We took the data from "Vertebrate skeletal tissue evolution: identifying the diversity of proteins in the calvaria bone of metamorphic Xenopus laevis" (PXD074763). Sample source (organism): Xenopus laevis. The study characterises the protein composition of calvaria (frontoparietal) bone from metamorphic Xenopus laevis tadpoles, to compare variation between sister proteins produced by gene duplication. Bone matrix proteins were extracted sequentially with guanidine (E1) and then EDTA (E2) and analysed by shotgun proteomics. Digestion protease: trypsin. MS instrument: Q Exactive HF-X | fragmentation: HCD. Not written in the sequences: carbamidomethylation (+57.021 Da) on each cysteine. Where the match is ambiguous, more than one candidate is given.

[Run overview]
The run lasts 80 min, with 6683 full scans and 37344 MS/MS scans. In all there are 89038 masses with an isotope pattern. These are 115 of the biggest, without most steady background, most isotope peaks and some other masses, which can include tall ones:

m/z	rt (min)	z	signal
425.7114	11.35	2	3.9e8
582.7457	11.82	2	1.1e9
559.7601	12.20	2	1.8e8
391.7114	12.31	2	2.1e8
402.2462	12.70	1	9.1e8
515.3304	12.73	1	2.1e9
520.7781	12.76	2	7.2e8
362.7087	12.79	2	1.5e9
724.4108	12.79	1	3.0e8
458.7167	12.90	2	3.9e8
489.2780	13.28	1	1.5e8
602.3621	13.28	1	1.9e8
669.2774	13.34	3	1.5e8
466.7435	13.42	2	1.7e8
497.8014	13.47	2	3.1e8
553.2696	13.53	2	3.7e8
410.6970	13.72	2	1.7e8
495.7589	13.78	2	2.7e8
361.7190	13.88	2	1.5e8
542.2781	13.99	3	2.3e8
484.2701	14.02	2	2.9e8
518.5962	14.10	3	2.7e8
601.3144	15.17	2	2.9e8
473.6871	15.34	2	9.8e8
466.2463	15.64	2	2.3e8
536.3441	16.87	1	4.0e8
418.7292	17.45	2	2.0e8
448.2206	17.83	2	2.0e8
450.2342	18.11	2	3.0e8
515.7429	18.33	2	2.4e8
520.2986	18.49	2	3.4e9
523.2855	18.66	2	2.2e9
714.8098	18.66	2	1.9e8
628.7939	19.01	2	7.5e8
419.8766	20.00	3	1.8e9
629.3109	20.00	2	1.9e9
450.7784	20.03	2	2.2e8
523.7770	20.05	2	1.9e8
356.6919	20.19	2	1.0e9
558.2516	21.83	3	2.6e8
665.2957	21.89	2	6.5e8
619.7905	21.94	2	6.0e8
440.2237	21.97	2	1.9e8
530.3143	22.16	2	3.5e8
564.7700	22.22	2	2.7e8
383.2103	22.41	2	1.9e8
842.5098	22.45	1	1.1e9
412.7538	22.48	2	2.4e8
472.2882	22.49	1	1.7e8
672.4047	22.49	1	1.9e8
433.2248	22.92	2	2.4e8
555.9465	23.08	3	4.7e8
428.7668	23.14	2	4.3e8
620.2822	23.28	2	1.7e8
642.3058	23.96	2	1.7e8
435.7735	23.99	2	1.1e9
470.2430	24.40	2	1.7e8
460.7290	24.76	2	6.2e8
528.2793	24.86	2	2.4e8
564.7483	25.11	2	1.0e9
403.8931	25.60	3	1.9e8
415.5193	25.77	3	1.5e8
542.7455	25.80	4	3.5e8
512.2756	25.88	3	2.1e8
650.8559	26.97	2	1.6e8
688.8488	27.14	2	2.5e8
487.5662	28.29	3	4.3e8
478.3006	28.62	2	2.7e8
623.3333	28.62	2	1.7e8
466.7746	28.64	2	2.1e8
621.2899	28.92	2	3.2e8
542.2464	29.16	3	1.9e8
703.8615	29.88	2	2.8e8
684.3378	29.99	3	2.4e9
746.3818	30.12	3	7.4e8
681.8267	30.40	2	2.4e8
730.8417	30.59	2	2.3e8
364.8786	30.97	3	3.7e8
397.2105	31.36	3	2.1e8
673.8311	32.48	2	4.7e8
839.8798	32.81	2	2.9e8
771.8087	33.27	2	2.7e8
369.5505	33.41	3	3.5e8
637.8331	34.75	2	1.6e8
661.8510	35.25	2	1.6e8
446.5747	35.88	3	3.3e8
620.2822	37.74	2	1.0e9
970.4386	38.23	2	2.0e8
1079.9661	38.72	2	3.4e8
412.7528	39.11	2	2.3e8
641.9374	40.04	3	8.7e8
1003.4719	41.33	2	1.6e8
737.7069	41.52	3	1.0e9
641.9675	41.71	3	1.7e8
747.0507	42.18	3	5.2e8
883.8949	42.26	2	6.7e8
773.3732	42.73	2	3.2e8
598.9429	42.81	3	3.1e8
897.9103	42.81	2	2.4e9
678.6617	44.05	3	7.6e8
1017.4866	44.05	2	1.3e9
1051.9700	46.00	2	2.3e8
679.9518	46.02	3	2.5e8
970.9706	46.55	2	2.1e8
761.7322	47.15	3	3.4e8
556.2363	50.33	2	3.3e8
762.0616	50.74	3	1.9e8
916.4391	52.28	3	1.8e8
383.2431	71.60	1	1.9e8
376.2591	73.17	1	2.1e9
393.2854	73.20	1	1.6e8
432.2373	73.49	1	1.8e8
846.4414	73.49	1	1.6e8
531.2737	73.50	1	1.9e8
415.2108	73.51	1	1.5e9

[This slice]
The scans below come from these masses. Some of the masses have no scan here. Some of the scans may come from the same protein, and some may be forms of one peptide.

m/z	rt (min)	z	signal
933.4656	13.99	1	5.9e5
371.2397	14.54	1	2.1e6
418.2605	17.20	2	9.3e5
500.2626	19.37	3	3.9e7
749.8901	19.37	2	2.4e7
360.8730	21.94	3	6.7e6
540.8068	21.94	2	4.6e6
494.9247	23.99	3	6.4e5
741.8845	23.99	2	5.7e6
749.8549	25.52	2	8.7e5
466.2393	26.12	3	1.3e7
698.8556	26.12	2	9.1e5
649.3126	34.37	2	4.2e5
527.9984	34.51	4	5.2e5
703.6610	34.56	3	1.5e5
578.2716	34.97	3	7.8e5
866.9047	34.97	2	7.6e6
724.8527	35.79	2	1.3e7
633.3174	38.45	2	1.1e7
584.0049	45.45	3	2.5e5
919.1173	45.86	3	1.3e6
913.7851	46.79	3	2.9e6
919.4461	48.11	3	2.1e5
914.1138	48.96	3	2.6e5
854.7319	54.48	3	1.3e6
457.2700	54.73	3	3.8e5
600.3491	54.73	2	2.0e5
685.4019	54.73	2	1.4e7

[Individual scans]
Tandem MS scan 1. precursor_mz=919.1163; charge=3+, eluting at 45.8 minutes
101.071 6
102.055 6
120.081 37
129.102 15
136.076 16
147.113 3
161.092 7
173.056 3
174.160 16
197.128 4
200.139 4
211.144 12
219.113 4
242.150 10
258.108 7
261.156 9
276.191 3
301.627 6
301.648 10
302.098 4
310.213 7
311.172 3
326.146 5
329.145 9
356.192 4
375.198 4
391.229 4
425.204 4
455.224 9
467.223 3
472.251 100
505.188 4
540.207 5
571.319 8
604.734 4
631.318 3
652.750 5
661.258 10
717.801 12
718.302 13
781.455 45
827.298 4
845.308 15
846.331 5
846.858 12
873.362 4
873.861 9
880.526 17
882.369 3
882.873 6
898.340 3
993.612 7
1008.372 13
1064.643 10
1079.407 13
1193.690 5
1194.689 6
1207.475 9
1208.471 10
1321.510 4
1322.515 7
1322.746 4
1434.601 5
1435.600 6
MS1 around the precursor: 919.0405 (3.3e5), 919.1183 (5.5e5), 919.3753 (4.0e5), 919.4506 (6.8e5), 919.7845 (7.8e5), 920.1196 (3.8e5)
Annotated peaks:
472.25  y(4)
781.46  y(7)
880.53  y(8)
136.08  immonium Y
129.10  y(1)-H2O
845.31  b(7)
1079.41  b(9)
1008.37  b(8)
718.30  b(12)^2 iso1
211.14  int PL
717.80  b(12)^2
1208.47  b(10) iso1
1064.64  y(10)
242.15  int LQ
661.26  b(11)^2
261.16  y(2)
329.15  int QEA
455.22  y(4)-NH3
1207.48  b(10)
873.86  b(15)-NH3^2 iso1
571.32  y(5)
258.11  int QE
993.61  y(9)
310.21  int IVP
1322.52  b(11) iso1
101.07  immonium Q
1435.60  b(12) iso1
102.06  immonium E
1194.69  y(11) iso1
1193.69  y(11)
1434.60  b(12)
540.21  b(9)^2
652.75  b(11)-NH3^2
326.15  int PNN
375.20  y(3)
1321.51  b(11)
873.36  b(15)-NH3^2
356.19  int QNL
827.30  b(7)-H2O
391.23  y(7)^2
197.13  int VP
311.17  int VPN
147.11  y(1)
Candidates, best first:
* M[Oxidation]HQDSTEYAQNLQEAIVPLVPNNK	firm

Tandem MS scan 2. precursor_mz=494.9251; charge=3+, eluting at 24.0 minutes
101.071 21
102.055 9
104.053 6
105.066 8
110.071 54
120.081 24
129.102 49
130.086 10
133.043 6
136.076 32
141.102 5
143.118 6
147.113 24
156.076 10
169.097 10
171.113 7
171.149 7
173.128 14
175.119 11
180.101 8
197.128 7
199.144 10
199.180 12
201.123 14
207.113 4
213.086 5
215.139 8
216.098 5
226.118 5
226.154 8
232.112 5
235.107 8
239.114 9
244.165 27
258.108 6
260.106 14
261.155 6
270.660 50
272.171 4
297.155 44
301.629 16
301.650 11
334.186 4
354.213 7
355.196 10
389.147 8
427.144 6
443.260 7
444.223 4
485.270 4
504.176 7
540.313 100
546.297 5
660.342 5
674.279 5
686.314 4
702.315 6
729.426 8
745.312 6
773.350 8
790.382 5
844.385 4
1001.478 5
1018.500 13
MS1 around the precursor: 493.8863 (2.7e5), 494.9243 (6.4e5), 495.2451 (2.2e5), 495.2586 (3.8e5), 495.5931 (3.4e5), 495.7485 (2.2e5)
Annotated peaks:
540.31  y(5)
270.66  y(5)^2
129.10  y(1)-H2O
297.16  int PAQ
244.17  y(2)
147.11  y(1)
101.07  immonium Q
355.20  y(3)-NH3
130.09  y(1)-NH3
199.14  b(2)
102.06  immonium E
389.15  int MQE
773.35  b(7)
226.15  y(2)-H2O
443.26  y(4)
354.21  y(3)-H2O
171.15  a(2)
504.18  int MQED
258.11  int DAA
104.05  immonium M
702.32  b(6)
844.39  b(8)
Candidates, best first:
* VVMQEDAAVPAQPK	firm

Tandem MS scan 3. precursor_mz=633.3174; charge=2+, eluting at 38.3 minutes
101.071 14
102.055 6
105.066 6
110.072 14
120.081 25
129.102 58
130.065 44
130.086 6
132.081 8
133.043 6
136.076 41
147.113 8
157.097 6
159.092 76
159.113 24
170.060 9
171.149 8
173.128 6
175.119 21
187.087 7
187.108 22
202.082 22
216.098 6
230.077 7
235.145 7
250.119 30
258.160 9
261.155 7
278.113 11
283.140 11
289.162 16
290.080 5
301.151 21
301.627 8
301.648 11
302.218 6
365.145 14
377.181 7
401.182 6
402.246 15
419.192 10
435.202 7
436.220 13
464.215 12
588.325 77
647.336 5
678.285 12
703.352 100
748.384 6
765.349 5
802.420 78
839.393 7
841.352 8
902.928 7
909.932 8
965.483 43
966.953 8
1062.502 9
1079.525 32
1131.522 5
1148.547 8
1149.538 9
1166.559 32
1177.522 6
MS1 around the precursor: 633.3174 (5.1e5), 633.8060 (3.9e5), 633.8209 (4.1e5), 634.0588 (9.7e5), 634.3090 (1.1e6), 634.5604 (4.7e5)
Annotated peaks:
703.35  y(5)
802.42  y(6)
588.33  y(4)
159.09  immonium W
965.48  y(7)
136.08  immonium Y
1166.56  y(9)
1079.53  y(8)
250.12  int NY-CO
159.11  a(2)
187.11  b(2)
202.08  int SN
175.12  y(1)
301.15  b(3)
289.16  y(2)
402.25  y(3)
365.15  int SNY
436.22  a(4)
464.22  b(4)
278.11  int NY
283.14  b(3)-H2O
1149.54  y(9)-NH3
1062.50  y(8)-NH3
1148.55  y(9)-H2O
377.18  int NYV
401.18  int VDW
Candidates, best first:
* VSNYVDWINR	firm

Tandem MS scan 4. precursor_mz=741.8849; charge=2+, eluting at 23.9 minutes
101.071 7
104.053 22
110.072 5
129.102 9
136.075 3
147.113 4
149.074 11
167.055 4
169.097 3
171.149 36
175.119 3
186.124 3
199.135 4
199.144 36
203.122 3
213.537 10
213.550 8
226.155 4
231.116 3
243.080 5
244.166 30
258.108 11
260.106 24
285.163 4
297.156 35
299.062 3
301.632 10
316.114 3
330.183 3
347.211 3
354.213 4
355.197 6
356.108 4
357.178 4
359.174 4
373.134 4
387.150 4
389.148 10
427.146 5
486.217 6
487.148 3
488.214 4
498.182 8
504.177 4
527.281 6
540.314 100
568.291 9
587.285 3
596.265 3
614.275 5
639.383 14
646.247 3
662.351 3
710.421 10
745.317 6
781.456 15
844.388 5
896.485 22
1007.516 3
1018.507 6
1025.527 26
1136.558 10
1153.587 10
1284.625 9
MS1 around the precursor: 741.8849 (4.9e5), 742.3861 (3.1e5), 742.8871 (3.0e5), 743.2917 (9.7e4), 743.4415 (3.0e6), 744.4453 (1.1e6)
The same neutral mass as scan 2, at another charge and at about the same time. Recurring here: that scan's b(2), b(8), y(1), y(2) and y(5).
Annotated peaks:
540.31  y(5)
199.14  b(2)
171.15  a(2)
297.16  int PAQ
244.17  y(2)
1025.53  y(10)
260.11  int MQ
896.49  y(9)
104.05  immonium M
781.46  y(8)
639.38  y(6)
258.11  int QE
710.42  y(7)
389.15  int MQE
1153.59  y(11)
1136.56  y(11)-NH3
129.10  y(1)-H2O
568.29  y(11)-H2O^2
1284.63  y(12)
101.07  immonium Q
355.20  y(3)-NH3
844.39  b(8)
373.13  int QED
359.17  int VMQ
147.11  y(1)
354.21  y(3)-H2O
488.21  int VMQE
226.16  y(2)-H2O
357.18  int DAAV
504.18  int MQED
387.15  int EDAA
330.18  b(3)
169.10  int PA
203.12  int VM-CO
231.12  int VM
316.11  int EDA
587.29  b(5)
1007.52  y(10)-H2O
Candidates, best first:
* VVMQEDAAVPAQPK	firm

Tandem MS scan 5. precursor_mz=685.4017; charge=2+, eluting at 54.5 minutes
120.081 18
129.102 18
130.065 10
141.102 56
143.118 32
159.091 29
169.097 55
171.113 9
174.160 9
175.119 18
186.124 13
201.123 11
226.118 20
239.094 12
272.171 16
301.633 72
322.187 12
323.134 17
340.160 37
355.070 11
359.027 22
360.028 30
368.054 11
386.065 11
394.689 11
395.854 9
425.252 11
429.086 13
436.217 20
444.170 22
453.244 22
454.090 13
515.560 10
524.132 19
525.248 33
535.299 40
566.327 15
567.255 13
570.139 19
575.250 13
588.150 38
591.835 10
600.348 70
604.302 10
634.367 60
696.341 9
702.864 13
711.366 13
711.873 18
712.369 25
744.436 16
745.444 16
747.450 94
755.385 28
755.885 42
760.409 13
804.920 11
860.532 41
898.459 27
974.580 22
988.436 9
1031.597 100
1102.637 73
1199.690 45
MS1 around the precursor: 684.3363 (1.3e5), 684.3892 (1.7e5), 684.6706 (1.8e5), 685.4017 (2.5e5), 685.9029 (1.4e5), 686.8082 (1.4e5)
Annotated peaks:
1031.60  y(9)
747.45  y(6)
1102.64  y(10)
600.35  y(11)^2
634.37  y(5)
1199.69  y(11)
860.53  y(7)
535.30  y(4)
340.16  int PAGN
143.12  a(2)
974.58  y(8)
453.24  int PAGNL
226.12  int PAG
175.12  y(1)
120.08  immonium F
566.33  int PAGNLL
322.19  y(2)
591.84  y(11)-NH3^2
171.11  b(2)
Candidates, best first:
* GIPAGNLLVNVFR	firm

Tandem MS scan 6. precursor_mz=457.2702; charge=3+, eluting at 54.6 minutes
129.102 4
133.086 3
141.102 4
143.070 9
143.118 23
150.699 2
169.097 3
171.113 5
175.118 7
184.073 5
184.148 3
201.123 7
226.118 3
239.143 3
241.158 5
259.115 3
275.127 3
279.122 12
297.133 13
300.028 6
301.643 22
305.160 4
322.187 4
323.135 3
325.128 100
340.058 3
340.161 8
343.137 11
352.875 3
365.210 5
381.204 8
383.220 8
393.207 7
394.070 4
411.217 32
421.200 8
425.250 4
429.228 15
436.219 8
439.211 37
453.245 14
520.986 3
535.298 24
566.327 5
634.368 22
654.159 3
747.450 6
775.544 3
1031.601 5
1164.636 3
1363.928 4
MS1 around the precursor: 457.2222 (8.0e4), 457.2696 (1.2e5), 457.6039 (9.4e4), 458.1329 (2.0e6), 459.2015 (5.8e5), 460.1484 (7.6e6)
The same neutral mass as scan 5, at another charge and at about the same time. Recurring here: that scan's b(2), y(1), y(2), y(4), y(5), y(6) and y(9).
Annotated peaks:
535.30  y(4)
143.12  a(2)
634.37  y(5)
175.12  y(1)
747.45  y(6)
171.11  b(2)
1031.60  y(9)
305.16  y(2)-NH3
322.19  y(2)
Candidates, best first:
* GIPAGNLLVNVFR	firm

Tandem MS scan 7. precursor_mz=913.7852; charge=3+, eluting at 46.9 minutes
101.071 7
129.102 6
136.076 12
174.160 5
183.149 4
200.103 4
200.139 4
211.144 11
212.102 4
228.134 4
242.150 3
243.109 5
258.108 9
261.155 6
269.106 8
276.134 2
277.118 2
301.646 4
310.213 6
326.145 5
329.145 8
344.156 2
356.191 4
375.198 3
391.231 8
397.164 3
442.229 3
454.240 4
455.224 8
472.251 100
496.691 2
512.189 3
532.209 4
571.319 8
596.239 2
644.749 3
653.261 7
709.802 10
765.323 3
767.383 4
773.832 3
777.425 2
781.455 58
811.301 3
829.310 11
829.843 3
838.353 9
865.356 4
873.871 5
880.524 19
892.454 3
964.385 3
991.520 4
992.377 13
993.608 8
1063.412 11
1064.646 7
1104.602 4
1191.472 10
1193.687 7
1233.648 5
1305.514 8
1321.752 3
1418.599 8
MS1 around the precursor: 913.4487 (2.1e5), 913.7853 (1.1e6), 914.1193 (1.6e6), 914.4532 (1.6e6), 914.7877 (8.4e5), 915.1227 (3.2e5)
Against scan 1, this peptide measures about 15.99 Da lighter. The peaks in common include scan 1's y(4), y(5), y(7), y(7)^2, y(8), y(9), y(10) and y(11). Moved by the same mass, divided by the ion's charge: scan 1's b(7) to 829.31, b(8) to 992.38, b(9) to 1063.41, b(9)^2 to 532.21, b(10) to 1191.47.
Annotated peaks:
472.25  y(4)
781.46  y(7)
880.52  y(8)
992.38  b(8)
136.08  immonium Y
211.14  int PL
829.31  b(7)
1063.41  b(9)
709.80  b(12)^2
1191.47  b(10)
838.35  b(14)^2
258.11  int QE
993.61  y(9)
329.15  int QEA
571.32  y(5)
1418.60  b(12)
269.11  b(2)
455.22  y(4)-NH3
391.23  y(7)^2
1305.51  b(11)
1064.65  y(10)
1193.69  y(11)
653.26  b(11)^2
101.07  immonium Q
129.10  y(1)-H2O
310.21  int IVP
261.16  y(2)
243.11  int QN
873.87  b(15)^2
326.15  int PNN
183.15  int PL-CO
532.21  b(9)^2
200.14  int NL-CO
865.36  b(15)-NH3^2
454.24  y(4)-H2O
228.13  int NL
212.10  int PN
200.10  int AQ
356.19  int QNL
829.84  b(14)-NH3^2
397.16  b(3)
375.20  y(3)
765.32  b(13)-NH3^2
811.30  b(7)-H2O
1321.75  y(12)
512.19  b(4)
442.23  int LQEA
773.83  b(13)^2
242.15  int LQ
644.75  b(11)-NH3^2
964.39  a(8)
596.24  b(10)^2
496.69  b(8)^2
Candidates, best first:
* MHQDSTEYAQNLQEAIVPLVPNNK	firm

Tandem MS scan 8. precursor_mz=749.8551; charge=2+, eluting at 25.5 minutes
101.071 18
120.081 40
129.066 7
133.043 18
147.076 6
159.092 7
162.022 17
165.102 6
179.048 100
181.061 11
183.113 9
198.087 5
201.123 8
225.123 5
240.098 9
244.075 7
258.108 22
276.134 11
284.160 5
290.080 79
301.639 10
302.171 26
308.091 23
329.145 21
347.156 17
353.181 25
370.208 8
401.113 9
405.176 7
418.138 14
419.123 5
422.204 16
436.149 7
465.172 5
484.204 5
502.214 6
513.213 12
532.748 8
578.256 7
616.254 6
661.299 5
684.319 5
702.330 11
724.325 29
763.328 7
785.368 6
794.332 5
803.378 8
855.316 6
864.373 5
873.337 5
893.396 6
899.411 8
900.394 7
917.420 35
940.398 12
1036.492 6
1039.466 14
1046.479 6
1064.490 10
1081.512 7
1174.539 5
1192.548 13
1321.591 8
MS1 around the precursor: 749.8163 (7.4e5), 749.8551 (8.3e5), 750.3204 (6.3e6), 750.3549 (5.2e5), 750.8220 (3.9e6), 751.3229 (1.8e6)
Annotated peaks:
724.33  y(6)
258.11  b(3)-H2O
329.15  b(4)-H2O
101.07  immonium Q
347.16  b(4)
1039.47  y(9)
940.40  y(8)
129.07  y(1)-H2O
147.08  y(1)
Candidates, best first:
* SSTAIVSEPHDDLQ	good

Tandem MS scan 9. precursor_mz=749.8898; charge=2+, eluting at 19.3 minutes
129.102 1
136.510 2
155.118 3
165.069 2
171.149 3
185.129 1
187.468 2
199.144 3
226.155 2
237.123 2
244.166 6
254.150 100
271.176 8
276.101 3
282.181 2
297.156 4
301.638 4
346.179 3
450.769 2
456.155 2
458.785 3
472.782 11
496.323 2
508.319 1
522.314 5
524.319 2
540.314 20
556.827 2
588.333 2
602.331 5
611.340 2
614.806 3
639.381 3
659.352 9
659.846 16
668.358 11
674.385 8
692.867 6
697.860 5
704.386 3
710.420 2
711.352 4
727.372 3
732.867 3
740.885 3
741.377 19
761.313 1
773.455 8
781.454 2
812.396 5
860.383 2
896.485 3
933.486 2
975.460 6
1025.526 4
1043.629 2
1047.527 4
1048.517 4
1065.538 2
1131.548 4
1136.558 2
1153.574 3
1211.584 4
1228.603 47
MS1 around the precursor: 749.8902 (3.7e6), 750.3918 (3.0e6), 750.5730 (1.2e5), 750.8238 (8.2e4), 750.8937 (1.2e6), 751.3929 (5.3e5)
Relative to scan 4, this peptide measures about 16.01 Da heavier. Shared peaks include that scan's b(2), y(2), y(5), y(6), y(7), y(8), y(9) and y(10). Moved by the same mass: that scan's b(8) to 860.38.
Annotated peaks:
540.31  y(5)
244.17  y(2)
1025.53  y(10)
896.49  y(9)
346.18  b(3)
199.14  b(2)
639.38  y(6)
171.15  a(2)
781.45  y(8)
282.18  b(3)-CH4SO
710.42  y(7)
226.16  y(2)-H2O
1136.56  y(11)-NH3
860.38  b(8)
129.10  y(1)-H2O
Candidates, best first:
* VVM[Oxidation]QEDAAVPAQPK	good

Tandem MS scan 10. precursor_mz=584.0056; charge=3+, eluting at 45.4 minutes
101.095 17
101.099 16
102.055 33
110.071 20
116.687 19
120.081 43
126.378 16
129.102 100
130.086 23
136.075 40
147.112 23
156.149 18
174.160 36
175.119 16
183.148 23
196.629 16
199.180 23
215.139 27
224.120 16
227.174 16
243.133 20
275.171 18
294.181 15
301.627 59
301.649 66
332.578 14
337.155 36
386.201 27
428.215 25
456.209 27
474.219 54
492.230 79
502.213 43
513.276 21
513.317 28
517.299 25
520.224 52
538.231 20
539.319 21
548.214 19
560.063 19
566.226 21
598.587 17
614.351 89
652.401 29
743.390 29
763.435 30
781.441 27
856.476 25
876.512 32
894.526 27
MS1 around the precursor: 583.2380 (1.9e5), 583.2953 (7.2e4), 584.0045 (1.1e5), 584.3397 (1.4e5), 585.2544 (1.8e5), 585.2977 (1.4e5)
Annotated peaks:
129.10  y(1)-H2O
614.35  y(5)
102.06  a(1)
876.51  b(8)-H2O
763.44  b(7)-H2O
652.40  b(6)
743.39  y(6)
386.20  y(3)-H2O
215.14  a(2)
781.44  b(7)
894.53  b(8)
856.48  y(7)
517.30  y(4)
147.11  y(1)
130.09  y(1)-NH3
539.32  b(5)
243.13  b(2)
275.17  y(2)
Candidates, best first:
* EIKPALELLEPIEQK	firm

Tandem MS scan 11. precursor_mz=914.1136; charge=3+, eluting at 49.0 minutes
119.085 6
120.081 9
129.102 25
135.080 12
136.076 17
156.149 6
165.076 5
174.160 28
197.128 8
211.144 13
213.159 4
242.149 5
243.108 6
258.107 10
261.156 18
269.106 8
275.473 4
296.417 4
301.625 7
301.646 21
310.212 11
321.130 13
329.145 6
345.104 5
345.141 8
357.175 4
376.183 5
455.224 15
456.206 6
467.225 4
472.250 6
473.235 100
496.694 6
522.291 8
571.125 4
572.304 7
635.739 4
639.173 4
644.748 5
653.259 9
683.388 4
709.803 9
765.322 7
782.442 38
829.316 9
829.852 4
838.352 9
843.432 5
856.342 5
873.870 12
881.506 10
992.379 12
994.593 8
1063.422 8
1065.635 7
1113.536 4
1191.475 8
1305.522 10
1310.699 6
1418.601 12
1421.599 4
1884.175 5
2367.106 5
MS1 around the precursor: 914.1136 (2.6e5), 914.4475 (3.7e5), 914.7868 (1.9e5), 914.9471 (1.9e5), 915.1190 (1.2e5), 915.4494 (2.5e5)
Relative to scan 7, the neutral mass is about 0.99 Da heavier. The peaks in common include scan 7's b(10), b(11), b(11)^2, b(12), b(12)^2, b(14)^2, b(15)^2 and y(2). Moved by the same mass: that scan's y(3) to 376.18, y(4) to 473.24, y(5) to 572.30, y(7) to 782.44, y(8) to 881.51.
Annotated peaks:
473.24  y(4)
782.44  y(7)
129.10  y(1)-H2O
261.16  y(2)
136.08  immonium Y
455.22  y(4)-H2O
211.14  int PL
992.38  b(8)
1418.60  b(12)
873.87  b(15)^2
310.21  int IVP
881.51  y(8)
258.11  int QE
1305.52  b(11)
709.80  b(12)^2
653.26  b(11)^2
838.35  b(14)^2
829.32  b(7)
522.29  int PLVPN[Deamidated]
269.11  b(2)
197.13  int VP
1063.42  b(9)
1191.48  b(10)
994.59  y(9)
765.32  b(13)-NH3^2
572.30  y(5)
1065.64  y(10)
329.15  int QEA
456.21  y(4)-NH3
496.69  b(8)^2
243.11  int QN
242.15  int LQ
644.75  b(11)-NH3^2
376.18  y(3)
213.16  int IV
Candidates, best first:
* MHQDSTEYAQNLQEAIVPLVPN[Deamidated]NK	good

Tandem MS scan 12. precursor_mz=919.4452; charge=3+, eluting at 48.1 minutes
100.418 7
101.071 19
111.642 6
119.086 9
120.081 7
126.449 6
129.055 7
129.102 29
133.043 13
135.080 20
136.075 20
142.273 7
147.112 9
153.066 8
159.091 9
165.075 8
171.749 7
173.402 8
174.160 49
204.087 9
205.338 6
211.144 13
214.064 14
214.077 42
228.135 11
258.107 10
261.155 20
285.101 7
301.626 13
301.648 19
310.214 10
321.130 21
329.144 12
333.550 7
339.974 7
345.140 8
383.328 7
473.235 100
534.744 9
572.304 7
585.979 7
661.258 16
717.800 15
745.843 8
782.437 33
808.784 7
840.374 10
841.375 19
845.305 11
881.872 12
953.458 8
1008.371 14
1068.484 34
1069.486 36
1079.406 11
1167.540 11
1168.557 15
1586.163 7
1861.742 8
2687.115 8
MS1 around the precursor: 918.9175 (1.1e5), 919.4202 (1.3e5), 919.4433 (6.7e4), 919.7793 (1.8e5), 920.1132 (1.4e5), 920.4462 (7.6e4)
Compared with scan 1, the neutral mass is about 0.99 Da heavier. The peaks in common include that scan's b(7), b(8), b(9), b(11)^2, b(12)^2, y(1) and y(2). Shifted by that mass: scan 1's y(4) to 473.24, y(5) to 572.30, y(7) to 782.44.
Annotated peaks:
473.24  y(4)
782.44  y(7)
129.10  y(1)-H2O
136.08  immonium Y
261.16  y(2)
101.07  immonium Q
661.26  b(11)^2
717.80  b(12)^2
1008.37  b(8)
329.14  int QEA
881.87  b(15)^2
845.31  b(7)
1079.41  b(9)
310.21  int IVP
147.11  y(1)
285.10  b(2)
572.30  y(5)
Candidates, best first:
* M[Oxidation]HQDSTEYAQNLQEAIVPLVPN[Deamidated]NK	fair
* MH[Oxidation]QDSTEYAQNLQEAIVPLVPN[Deamidated]NK	speculative
The doubt is over which residue is modified.

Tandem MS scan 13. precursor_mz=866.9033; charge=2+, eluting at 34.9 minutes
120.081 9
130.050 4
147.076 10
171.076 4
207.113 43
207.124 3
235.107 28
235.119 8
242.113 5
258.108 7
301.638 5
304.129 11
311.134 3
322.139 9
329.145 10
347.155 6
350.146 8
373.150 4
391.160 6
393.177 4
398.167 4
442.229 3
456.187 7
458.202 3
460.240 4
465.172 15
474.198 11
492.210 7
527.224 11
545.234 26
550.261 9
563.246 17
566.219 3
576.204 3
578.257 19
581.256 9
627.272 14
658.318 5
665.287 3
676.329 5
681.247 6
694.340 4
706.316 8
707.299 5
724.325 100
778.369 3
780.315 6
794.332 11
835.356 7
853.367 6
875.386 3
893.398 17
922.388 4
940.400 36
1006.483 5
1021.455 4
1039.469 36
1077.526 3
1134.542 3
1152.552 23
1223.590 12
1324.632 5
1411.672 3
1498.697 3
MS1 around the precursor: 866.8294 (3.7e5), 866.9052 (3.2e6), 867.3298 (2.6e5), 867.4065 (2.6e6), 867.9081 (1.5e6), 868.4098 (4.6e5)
Against scan 8, this peptide measures about 234.10 Da heavier. Shared peaks include that scan's y(1), y(6), y(8) and y(9). Moved by the same mass: that scan's b(4) to 581.26 (b(6) here).
Annotated peaks:
724.33  y(6)
207.11  a(2)
1039.47  y(9)
940.40  y(8)
235.11  b(2)
1152.55  y(10)
578.26  int PHDDL
563.25  b(6)-H2O
465.17  int PHDD
627.27  y(5)
1223.59  y(11)
304.13  b(3)-H2O
147.08  y(1)
322.14  b(3)
581.26  b(6)
120.08  immonium F
350.15  int PHD
706.32  y(6)-H2O
235.12  int PH
835.36  y(7)-H2O
492.21  b(5)-H2O
853.37  y(7)
347.16  int SSTA
391.16  b(4)-H2O
707.30  y(6)-NH3
676.33  b(7)-H2O
1324.63  y(12)
1021.46  y(9)-H2O
130.05  y(1)-NH3
922.39  y(8)-H2O
694.34  b(7)
1498.70  y(14)
1411.67  y(13)
1134.54  y(10)-H2O
207.12  int PH-CO
Candidates, best first:
* SFSSTAIVSEPHDDLQ	firm

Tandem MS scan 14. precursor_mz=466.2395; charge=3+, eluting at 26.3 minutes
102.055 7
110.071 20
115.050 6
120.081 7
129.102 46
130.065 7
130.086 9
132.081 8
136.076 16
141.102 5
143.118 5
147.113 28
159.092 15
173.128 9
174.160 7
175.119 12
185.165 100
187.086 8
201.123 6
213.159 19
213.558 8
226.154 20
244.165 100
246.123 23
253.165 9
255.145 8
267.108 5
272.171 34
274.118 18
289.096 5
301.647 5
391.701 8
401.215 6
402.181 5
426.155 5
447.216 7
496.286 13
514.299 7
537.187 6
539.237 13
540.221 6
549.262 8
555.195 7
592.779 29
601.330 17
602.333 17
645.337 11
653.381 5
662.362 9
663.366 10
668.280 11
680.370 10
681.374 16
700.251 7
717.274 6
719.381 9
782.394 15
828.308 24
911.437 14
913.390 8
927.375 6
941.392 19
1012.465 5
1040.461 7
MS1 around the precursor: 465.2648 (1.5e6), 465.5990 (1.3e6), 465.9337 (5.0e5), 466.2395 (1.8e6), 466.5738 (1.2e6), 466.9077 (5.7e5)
Annotated peaks:
185.17  a(2)
244.17  y(2)
129.10  y(1)-H2O
592.78  y(9)^2
147.11  y(1)
246.12  int SW-CO
226.15  y(2)-H2O
110.07  immonium H
213.16  b(2)
274.12  int SW
159.09  immonium W
782.39  y(6)
911.44  y(7)
539.24  int HCQI
645.34  y(5)
130.09  y(1)-NH3
549.26  y(8)^2
391.70  y(6)^2
447.22  y(7)-H2O^2
555.20  int EHCQ
102.06  immonium E
1040.46  b(8)
540.22  int SWEH
402.18  int CQI
267.11  int EH
1012.47  a(8)
289.10  int CQ
426.16  int HCQ
Candidates, best first:
* LVSWEHCQIPK	firm

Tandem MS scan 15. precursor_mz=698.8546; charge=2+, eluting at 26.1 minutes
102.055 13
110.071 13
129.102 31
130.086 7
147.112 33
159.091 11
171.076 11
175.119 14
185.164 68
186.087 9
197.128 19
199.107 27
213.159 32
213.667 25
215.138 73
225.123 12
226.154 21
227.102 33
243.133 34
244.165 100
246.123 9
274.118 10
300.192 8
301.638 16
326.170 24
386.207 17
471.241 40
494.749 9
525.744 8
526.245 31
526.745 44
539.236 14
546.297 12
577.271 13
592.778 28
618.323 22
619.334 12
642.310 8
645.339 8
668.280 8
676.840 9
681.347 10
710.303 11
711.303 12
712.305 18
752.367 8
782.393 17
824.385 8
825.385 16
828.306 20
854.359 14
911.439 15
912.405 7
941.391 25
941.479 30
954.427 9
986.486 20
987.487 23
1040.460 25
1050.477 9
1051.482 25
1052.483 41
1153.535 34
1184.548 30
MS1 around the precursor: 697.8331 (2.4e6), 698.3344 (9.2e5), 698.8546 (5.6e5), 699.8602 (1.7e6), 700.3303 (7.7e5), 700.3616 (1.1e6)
The same neutral mass as scan 14, in a different charge state and at about the same time. The peaks in common include scan 14's b(2), b(8), y(1), y(2), y(5), y(6), y(7) and y(9)^2.
Annotated peaks:
244.17  y(2)
185.16  a(2)
1153.54  b(9)
147.11  y(1)
213.16  b(2)
129.10  y(1)-H2O
1184.55  y(9)
592.78  y(9)^2
1040.46  b(8)
226.15  y(2)-H2O
782.39  y(6)
911.44  y(7)
539.24  int HCQI
110.07  immonium H
577.27  b(9)^2
102.06  immonium E
159.09  immonium W
642.31  y(10)^2
752.37  b(6)
300.19  b(3)
645.34  y(5)
912.41  b(7)
130.09  y(1)-NH3
Candidates, best first:
* LVSWEHCQIPK	firm

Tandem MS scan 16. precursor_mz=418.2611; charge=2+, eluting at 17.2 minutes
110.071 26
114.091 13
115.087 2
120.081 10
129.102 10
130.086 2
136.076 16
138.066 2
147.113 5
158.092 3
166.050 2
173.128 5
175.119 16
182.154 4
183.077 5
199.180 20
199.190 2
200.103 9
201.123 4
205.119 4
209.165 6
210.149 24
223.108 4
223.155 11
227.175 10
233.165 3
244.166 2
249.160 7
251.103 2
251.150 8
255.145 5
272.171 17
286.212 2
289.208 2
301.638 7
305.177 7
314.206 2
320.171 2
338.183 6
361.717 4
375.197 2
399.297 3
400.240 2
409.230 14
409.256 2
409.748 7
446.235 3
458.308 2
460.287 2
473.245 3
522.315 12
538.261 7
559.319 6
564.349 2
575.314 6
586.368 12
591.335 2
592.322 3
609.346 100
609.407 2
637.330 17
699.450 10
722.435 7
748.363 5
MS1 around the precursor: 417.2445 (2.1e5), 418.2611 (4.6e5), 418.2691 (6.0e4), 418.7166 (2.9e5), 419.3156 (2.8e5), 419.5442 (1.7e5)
Annotated peaks:
609.35  y(5)
110.07  immonium H
199.18  a(2)
272.17  y(2)
175.12  y(1)
223.16  int LH-CO
227.18  b(2)
251.15  int LH
722.44  y(6)
305.18  y(5)^2
409.75  prec-NH3^2
338.18  int HVT
209.17  b(2)-H2O
255.15  y(2)-NH3
173.13  int VT-CO
201.12  int VT
361.72  y(6)^2
592.32  y(5)-NH3
158.09  y(1)-NH3
591.34  y(5)-H2O
564.35  b(5)
320.17  int HVT-H2O
409.26  prec-H2O^2
Candidates, best first:
* LLHVTPR	tentative

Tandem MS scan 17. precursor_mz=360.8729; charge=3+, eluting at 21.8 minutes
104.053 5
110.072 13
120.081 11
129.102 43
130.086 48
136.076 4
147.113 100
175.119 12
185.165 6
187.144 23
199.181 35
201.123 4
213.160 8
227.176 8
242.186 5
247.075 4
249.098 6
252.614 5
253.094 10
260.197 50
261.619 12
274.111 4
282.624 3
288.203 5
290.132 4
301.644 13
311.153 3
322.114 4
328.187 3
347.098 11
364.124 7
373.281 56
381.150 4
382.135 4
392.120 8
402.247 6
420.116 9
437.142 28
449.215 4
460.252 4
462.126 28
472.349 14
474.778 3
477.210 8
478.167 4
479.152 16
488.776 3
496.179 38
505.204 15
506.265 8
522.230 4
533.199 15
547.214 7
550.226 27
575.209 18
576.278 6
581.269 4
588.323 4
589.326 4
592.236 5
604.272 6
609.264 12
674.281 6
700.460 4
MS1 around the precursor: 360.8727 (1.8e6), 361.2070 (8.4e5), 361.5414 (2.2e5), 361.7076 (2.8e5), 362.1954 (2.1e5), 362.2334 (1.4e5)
Annotated peaks:
147.11  y(1)
373.28  y(3)
260.20  y(2)
130.09  y(1)-NH3
129.10  y(1)-H2O
496.18  b(4)
199.18  int LI-CO
187.14  y(3)^2
479.15  b(4)-NH3
472.35  y(4)
110.07  immonium H
609.26  b(5)
253.09  int HD
227.18  int LI
213.16  int IV
364.12  b(3)-NH3
185.17  int IV-CO
242.19  y(2)-H2O
592.24  b(5)-NH3
700.46  y(6)
581.27  a(5)
382.14  int EHD
478.17  b(4)-H2O
381.15  b(3)
328.19  int DIV
474.78  y(8)-H2O^2
Candidates, best first:
* NEHDIVLIK	firm

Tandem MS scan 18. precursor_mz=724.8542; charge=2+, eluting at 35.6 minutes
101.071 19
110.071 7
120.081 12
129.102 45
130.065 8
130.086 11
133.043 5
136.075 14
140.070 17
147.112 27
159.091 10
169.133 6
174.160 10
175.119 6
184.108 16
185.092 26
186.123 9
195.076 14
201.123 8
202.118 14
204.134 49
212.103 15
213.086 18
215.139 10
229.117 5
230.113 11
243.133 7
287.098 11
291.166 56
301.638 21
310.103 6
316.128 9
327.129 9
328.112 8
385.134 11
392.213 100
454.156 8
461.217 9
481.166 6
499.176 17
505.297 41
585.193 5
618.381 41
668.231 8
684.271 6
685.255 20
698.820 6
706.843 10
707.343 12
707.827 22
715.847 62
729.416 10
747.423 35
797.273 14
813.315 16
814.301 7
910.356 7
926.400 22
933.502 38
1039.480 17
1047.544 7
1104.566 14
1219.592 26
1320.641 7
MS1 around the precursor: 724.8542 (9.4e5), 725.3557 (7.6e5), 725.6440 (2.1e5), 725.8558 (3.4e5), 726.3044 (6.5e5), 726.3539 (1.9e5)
Annotated peaks:
392.21  y(4)
715.85  prec-H2O^2
291.17  y(3)
204.13  y(2)
129.10  y(1)-H2O
618.38  y(6)
505.30  y(5)
933.50  y(8)
747.42  y(7)
147.11  y(1)
1219.59  y(11)
926.40  b(8)-H2O
685.26  b(6)-NH3
101.07  a(1)
213.09  b(2)-NH3
1039.48  b(9)-H2O
499.18  b(5)-NH3
813.32  b(7)-H2O
212.10  b(2)-H2O
202.12  a(2)
1104.57  y(10)
287.10  int DGN
130.09  y(1)-NH3
230.11  b(2)
385.13  b(4)-NH3
215.14  int IT
159.09  immonium W
729.42  y(7)-H2O
186.12  y(2)-H2O
327.13  b(3)-H2O
316.13  int WE
328.11  b(3)-NH3
1047.54  y(9)
1320.64  y(12)
814.30  b(7)-NH3
243.13  int EL
684.27  b(6)-H2O
Candidates, best first:
* QTDGNWELITSGK	firm

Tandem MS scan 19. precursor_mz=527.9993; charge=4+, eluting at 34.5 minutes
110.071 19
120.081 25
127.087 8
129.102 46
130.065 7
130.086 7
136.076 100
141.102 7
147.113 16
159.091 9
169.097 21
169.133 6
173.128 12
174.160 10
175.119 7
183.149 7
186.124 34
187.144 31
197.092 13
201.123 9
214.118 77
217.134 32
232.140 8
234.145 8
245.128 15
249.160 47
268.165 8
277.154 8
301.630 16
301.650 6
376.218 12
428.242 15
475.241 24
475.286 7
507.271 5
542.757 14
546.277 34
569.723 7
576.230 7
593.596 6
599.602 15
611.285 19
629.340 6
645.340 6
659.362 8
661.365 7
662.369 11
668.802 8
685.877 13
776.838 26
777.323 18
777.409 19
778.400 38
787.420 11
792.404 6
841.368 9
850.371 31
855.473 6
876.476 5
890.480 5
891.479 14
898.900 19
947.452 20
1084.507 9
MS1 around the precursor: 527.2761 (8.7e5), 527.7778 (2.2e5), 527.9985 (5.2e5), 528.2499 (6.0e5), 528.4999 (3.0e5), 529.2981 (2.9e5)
Annotated peaks:
214.12  b(2)
546.28  y(5)
186.12  a(2)
217.13  int PF-CO
850.37  y(14)^2
776.84  y(13)^2
120.08  immonium F
475.24  y(4)
947.45  y(8)
611.29  y(10)^2
110.07  immonium H
898.90  y(15)^2
245.13  int PF
599.60  y(15)^3
542.76  y(9)^2
197.09  b(2)-NH3
787.42  y(7)
841.37  y(14)-H2O^2
1084.51  y(9)
159.09  immonium W
232.14  y(2)
668.80  y(11)^2
659.36  y(6)
175.12  y(1)
576.23  int PFTDD
Candidates, best first:
* VNVPFTDDHHCQIAGWGR	firm

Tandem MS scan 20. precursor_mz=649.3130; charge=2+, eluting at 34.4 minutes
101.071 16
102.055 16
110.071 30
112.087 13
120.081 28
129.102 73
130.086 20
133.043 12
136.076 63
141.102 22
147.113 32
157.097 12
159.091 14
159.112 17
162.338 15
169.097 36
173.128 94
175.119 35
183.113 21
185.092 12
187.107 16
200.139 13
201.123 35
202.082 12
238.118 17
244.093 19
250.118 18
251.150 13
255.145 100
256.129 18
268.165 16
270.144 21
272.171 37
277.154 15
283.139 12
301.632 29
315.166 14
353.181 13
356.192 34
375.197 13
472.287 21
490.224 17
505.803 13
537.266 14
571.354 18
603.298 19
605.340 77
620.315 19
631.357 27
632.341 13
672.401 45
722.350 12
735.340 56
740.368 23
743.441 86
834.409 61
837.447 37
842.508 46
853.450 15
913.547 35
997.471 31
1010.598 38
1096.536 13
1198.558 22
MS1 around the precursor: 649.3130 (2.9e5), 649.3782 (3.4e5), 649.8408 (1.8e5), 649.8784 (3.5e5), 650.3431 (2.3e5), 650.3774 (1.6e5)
Against scan 3, the neutral mass is about 31.99 Da heavier. Shared peaks include that scan's b(2) and y(1). Shifted by that mass: that scan's y(4) to 620.32, y(5) to 735.34, y(6) to 834.41, y(7) to 997.47.
Annotated peaks:
136.08  immonium Y
834.41  y(6)
735.34  y(5)
169.10  b(2)-H2O
175.12  y(1)
997.47  y(7)
620.32  y(4)
159.11  a(2)
187.11  b(2)
159.09  immonium W
112.09  immonium R-NH3
283.14  b(3)-H2O
Candidates, best first:
* VSNYVDW[Dioxidation]INR	good

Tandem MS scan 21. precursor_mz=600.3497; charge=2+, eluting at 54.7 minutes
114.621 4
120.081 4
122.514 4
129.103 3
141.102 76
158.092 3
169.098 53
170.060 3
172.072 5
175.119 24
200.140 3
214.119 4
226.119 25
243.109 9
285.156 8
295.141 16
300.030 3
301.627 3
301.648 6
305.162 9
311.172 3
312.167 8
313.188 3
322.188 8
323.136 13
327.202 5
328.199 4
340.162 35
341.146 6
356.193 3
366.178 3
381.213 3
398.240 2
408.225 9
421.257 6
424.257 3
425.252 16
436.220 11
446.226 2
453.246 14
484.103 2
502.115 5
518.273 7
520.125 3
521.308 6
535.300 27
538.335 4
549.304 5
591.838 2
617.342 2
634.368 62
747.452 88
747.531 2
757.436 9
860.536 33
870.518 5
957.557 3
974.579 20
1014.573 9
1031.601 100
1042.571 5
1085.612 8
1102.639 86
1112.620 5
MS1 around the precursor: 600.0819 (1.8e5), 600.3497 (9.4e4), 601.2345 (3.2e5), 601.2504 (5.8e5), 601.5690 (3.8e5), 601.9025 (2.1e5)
Against scan 6, the neutral mass is about 170.10 Da lighter. The two peak together, so the shorter may have broken off the longer in the ion source. Shared peaks include scan 6's y(1), y(2), y(4), y(5), y(6) and y(9).
Annotated peaks:
1031.60  y(9)
747.45  y(6)
1102.64  y(10)
141.10  a(2)
634.37  y(5)
169.10  b(2)
340.16  b(4)
860.54  y(7)
535.30  y(4)
226.12  b(3)
175.12  y(1)
974.58  y(8)
425.25  a(5)
453.25  b(5)
323.14  b(4)-NH3
436.22  b(5)-NH3
243.11  int AGN
305.16  y(2)-NH3
1014.57  y(9)-NH3
322.19  y(2)
285.16  int GNL
312.17  a(4)
1085.61  y(10)-NH3
518.27  y(4)-NH3
421.26  y(3)
172.07  int GN
549.30  b(6)-NH3
327.20  int LVN
214.12  int VN
120.08  immonium F
356.19  int AGNL
313.19  int VNV
957.56  y(8)-NH3
158.09  y(1)-NH3
617.34  y(5)-NH3
591.84  prec-NH3^2
398.24  int GNLL
Candidates, best first:
* PAGNLLVNVFR	firm

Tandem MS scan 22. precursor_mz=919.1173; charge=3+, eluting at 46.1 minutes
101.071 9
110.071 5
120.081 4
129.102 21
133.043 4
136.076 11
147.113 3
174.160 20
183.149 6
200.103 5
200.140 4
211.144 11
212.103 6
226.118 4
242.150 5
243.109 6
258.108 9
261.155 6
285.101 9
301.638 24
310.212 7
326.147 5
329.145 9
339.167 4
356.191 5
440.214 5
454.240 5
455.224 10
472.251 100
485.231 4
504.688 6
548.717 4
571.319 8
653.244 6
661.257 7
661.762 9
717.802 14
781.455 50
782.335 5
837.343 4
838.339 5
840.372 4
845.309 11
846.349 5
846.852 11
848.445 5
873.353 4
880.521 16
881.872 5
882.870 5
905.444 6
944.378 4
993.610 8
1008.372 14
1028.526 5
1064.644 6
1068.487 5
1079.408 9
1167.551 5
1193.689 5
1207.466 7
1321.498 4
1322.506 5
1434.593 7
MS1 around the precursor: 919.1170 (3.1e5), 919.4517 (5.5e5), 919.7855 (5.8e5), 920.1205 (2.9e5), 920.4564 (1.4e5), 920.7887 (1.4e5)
Same precursor as scan 1 and at about the same time. Recurring here: that scan's y(2), y(4), y(5), y(7), y(8), y(9), y(10) and y(11).
Annotated peaks:
472.25  y(4)
781.46  y(7)
129.10  y(1)-H2O
880.52  y(8)
1008.37  b(8)
717.80  b(12)^2
211.14  int PL
845.31  b(7)
136.08  immonium Y
455.22  y(4)-NH3
258.11  int QE
285.10  b(2)
1079.41  b(9)
101.07  immonium Q
329.15  int QEA
661.76  b(11)^2 iso1
993.61  y(9)
571.32  y(5)
1207.47  b(10)
310.21  int IVP
1434.59  b(12)
661.26  b(11)^2
183.15  int PL-CO
261.16  y(2)
212.10  int PN
1064.64  y(10)
243.11  int QN
504.69  b(8)^2
200.10  int AQ
454.24  y(4)-H2O
110.07  immonium H
846.35  b(14)^2
326.15  int PNN
242.15  int LQ
1322.51  b(11) iso1
356.19  int QNL
881.87  b(15)^2
1193.69  y(11)
873.35  b(15)-NH3^2
485.23  int NLQE
1321.50  b(11)
837.34  b(14)-H2O^2
944.38  b(8)-CH4SO
147.11  y(1)
Candidates, best first:
* M[Oxidation]HQDSTEYAQNLQEAIVPLVPNNK	firm

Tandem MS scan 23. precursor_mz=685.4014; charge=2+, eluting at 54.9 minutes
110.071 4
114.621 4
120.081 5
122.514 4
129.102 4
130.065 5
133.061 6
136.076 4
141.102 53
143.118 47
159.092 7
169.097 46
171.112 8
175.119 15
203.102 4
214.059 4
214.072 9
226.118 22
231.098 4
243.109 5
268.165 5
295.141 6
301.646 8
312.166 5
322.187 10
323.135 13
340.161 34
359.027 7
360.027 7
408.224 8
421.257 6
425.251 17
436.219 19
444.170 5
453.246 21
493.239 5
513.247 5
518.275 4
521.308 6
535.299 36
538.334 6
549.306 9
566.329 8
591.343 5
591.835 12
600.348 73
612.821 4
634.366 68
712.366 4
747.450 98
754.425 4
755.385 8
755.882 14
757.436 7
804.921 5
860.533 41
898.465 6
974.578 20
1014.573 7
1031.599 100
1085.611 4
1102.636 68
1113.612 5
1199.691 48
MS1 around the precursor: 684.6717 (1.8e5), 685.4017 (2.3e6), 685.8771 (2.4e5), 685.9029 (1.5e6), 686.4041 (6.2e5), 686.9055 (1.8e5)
The same neutral mass as scan 6, at another charge and at about the same time. The peaks in common include that scan's b(2), y(1), y(2), y(4), y(5), y(6) and y(9).
Annotated peaks:
1031.60  y(9)
747.45  y(6)
600.35  y(11)^2
634.37  y(5)
1102.64  y(10)
141.10  int PA-CO
1199.69  y(11)
143.12  a(2)
169.10  int PA
860.53  y(7)
535.30  y(4)
340.16  int PAGN
226.12  int PAG
453.25  int PAGNL
974.58  y(8)
175.12  y(1)
591.84  y(11)-NH3^2
322.19  y(2)
171.11  b(2)
566.33  int PAGNLL
1014.57  y(9)-NH3
421.26  y(3)
120.08  immonium F
268.17  b(3)
493.24  b(6)-NH3
243.11  int AGN
1085.61  y(10)-NH3
518.28  y(4)-NH3
Candidates, best first:
* GIPAGNLLVNVFR	firm

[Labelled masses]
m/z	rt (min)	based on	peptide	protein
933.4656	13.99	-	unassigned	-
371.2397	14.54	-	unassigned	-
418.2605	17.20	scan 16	LLHVTPR (uncertain)	-
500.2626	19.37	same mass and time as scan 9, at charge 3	VVM[Oxidation]QEDAAVPAQPK	hgfac.L
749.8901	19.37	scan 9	VVM[Oxidation]QEDAAVPAQPK	hgfac.L
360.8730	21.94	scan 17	NEHDIVLIK	hgfac.L
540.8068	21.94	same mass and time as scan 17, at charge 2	NEHDIVLIK	hgfac.L
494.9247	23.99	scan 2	VVMQEDAAVPAQPK	hgfac.L
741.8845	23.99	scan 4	VVMQEDAAVPAQPK	hgfac.L
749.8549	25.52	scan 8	SSTAIVSEPHDDLQ	ttr.S
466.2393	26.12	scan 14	LVSWEHCQIPK	hgfac.L
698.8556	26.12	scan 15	LVSWEHCQIPK	hgfac.L
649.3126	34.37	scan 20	VSNYVDW[Dioxidation]INR	hgfac.L
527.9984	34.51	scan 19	VNVPFTDDHHCQIAGWGR	hgfac.L
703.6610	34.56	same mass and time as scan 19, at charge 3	VNVPFTDDHHCQIAGWGR	hgfac.L
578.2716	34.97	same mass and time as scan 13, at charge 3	SFSSTAIVSEPHDDLQ	ttr.S
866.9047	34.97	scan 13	SFSSTAIVSEPHDDLQ	ttr.S
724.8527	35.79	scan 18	QTDGNWELITSGK	ttr.S
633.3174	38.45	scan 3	VSNYVDWINR	hgfac.L
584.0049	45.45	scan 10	EIKPALELLEPIEQK	gdi2.S
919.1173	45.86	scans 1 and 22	M[Oxidation]HQDSTEYAQNLQEAIVPLVPNNK	hgfac.L
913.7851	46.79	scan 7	MHQDSTEYAQNLQEAIVPLVPNNK	hgfac.L
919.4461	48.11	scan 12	M[Oxidation]HQDSTEYAQNLQEAIVPLVPN[Deamidated]NK (site uncertain)	hgfac.L
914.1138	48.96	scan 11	MHQDSTEYAQNLQEAIVPLVPN[Deamidated]NK	hgfac.L
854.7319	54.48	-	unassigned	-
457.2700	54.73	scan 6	GIPAGNLLVNVFR	ttr.S
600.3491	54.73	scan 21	PAGNLLVNVFR	ttr.S
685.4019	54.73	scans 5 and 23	GIPAGNLLVNVFR	ttr.S

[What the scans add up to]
- Scans 1, 2, 3, 4, 7, 9, 11, 12, 14, 15, 17, 19, 20 and 22: 6 peptides of Hepatocyte growth factor activator (hgfac.L, A0A974DXW0). These scans cover residues 306-316, 324-337, 438-446, 469-510 and 578-587 of its 595 residues.
- Scans 5, 6, 8, 13, 18, 21 and 23: 5 peptides of Transthyretin (ttr.S, A0A8J1L2L7). These scans cover residues 79-104 and 171-186 of its 186 residues.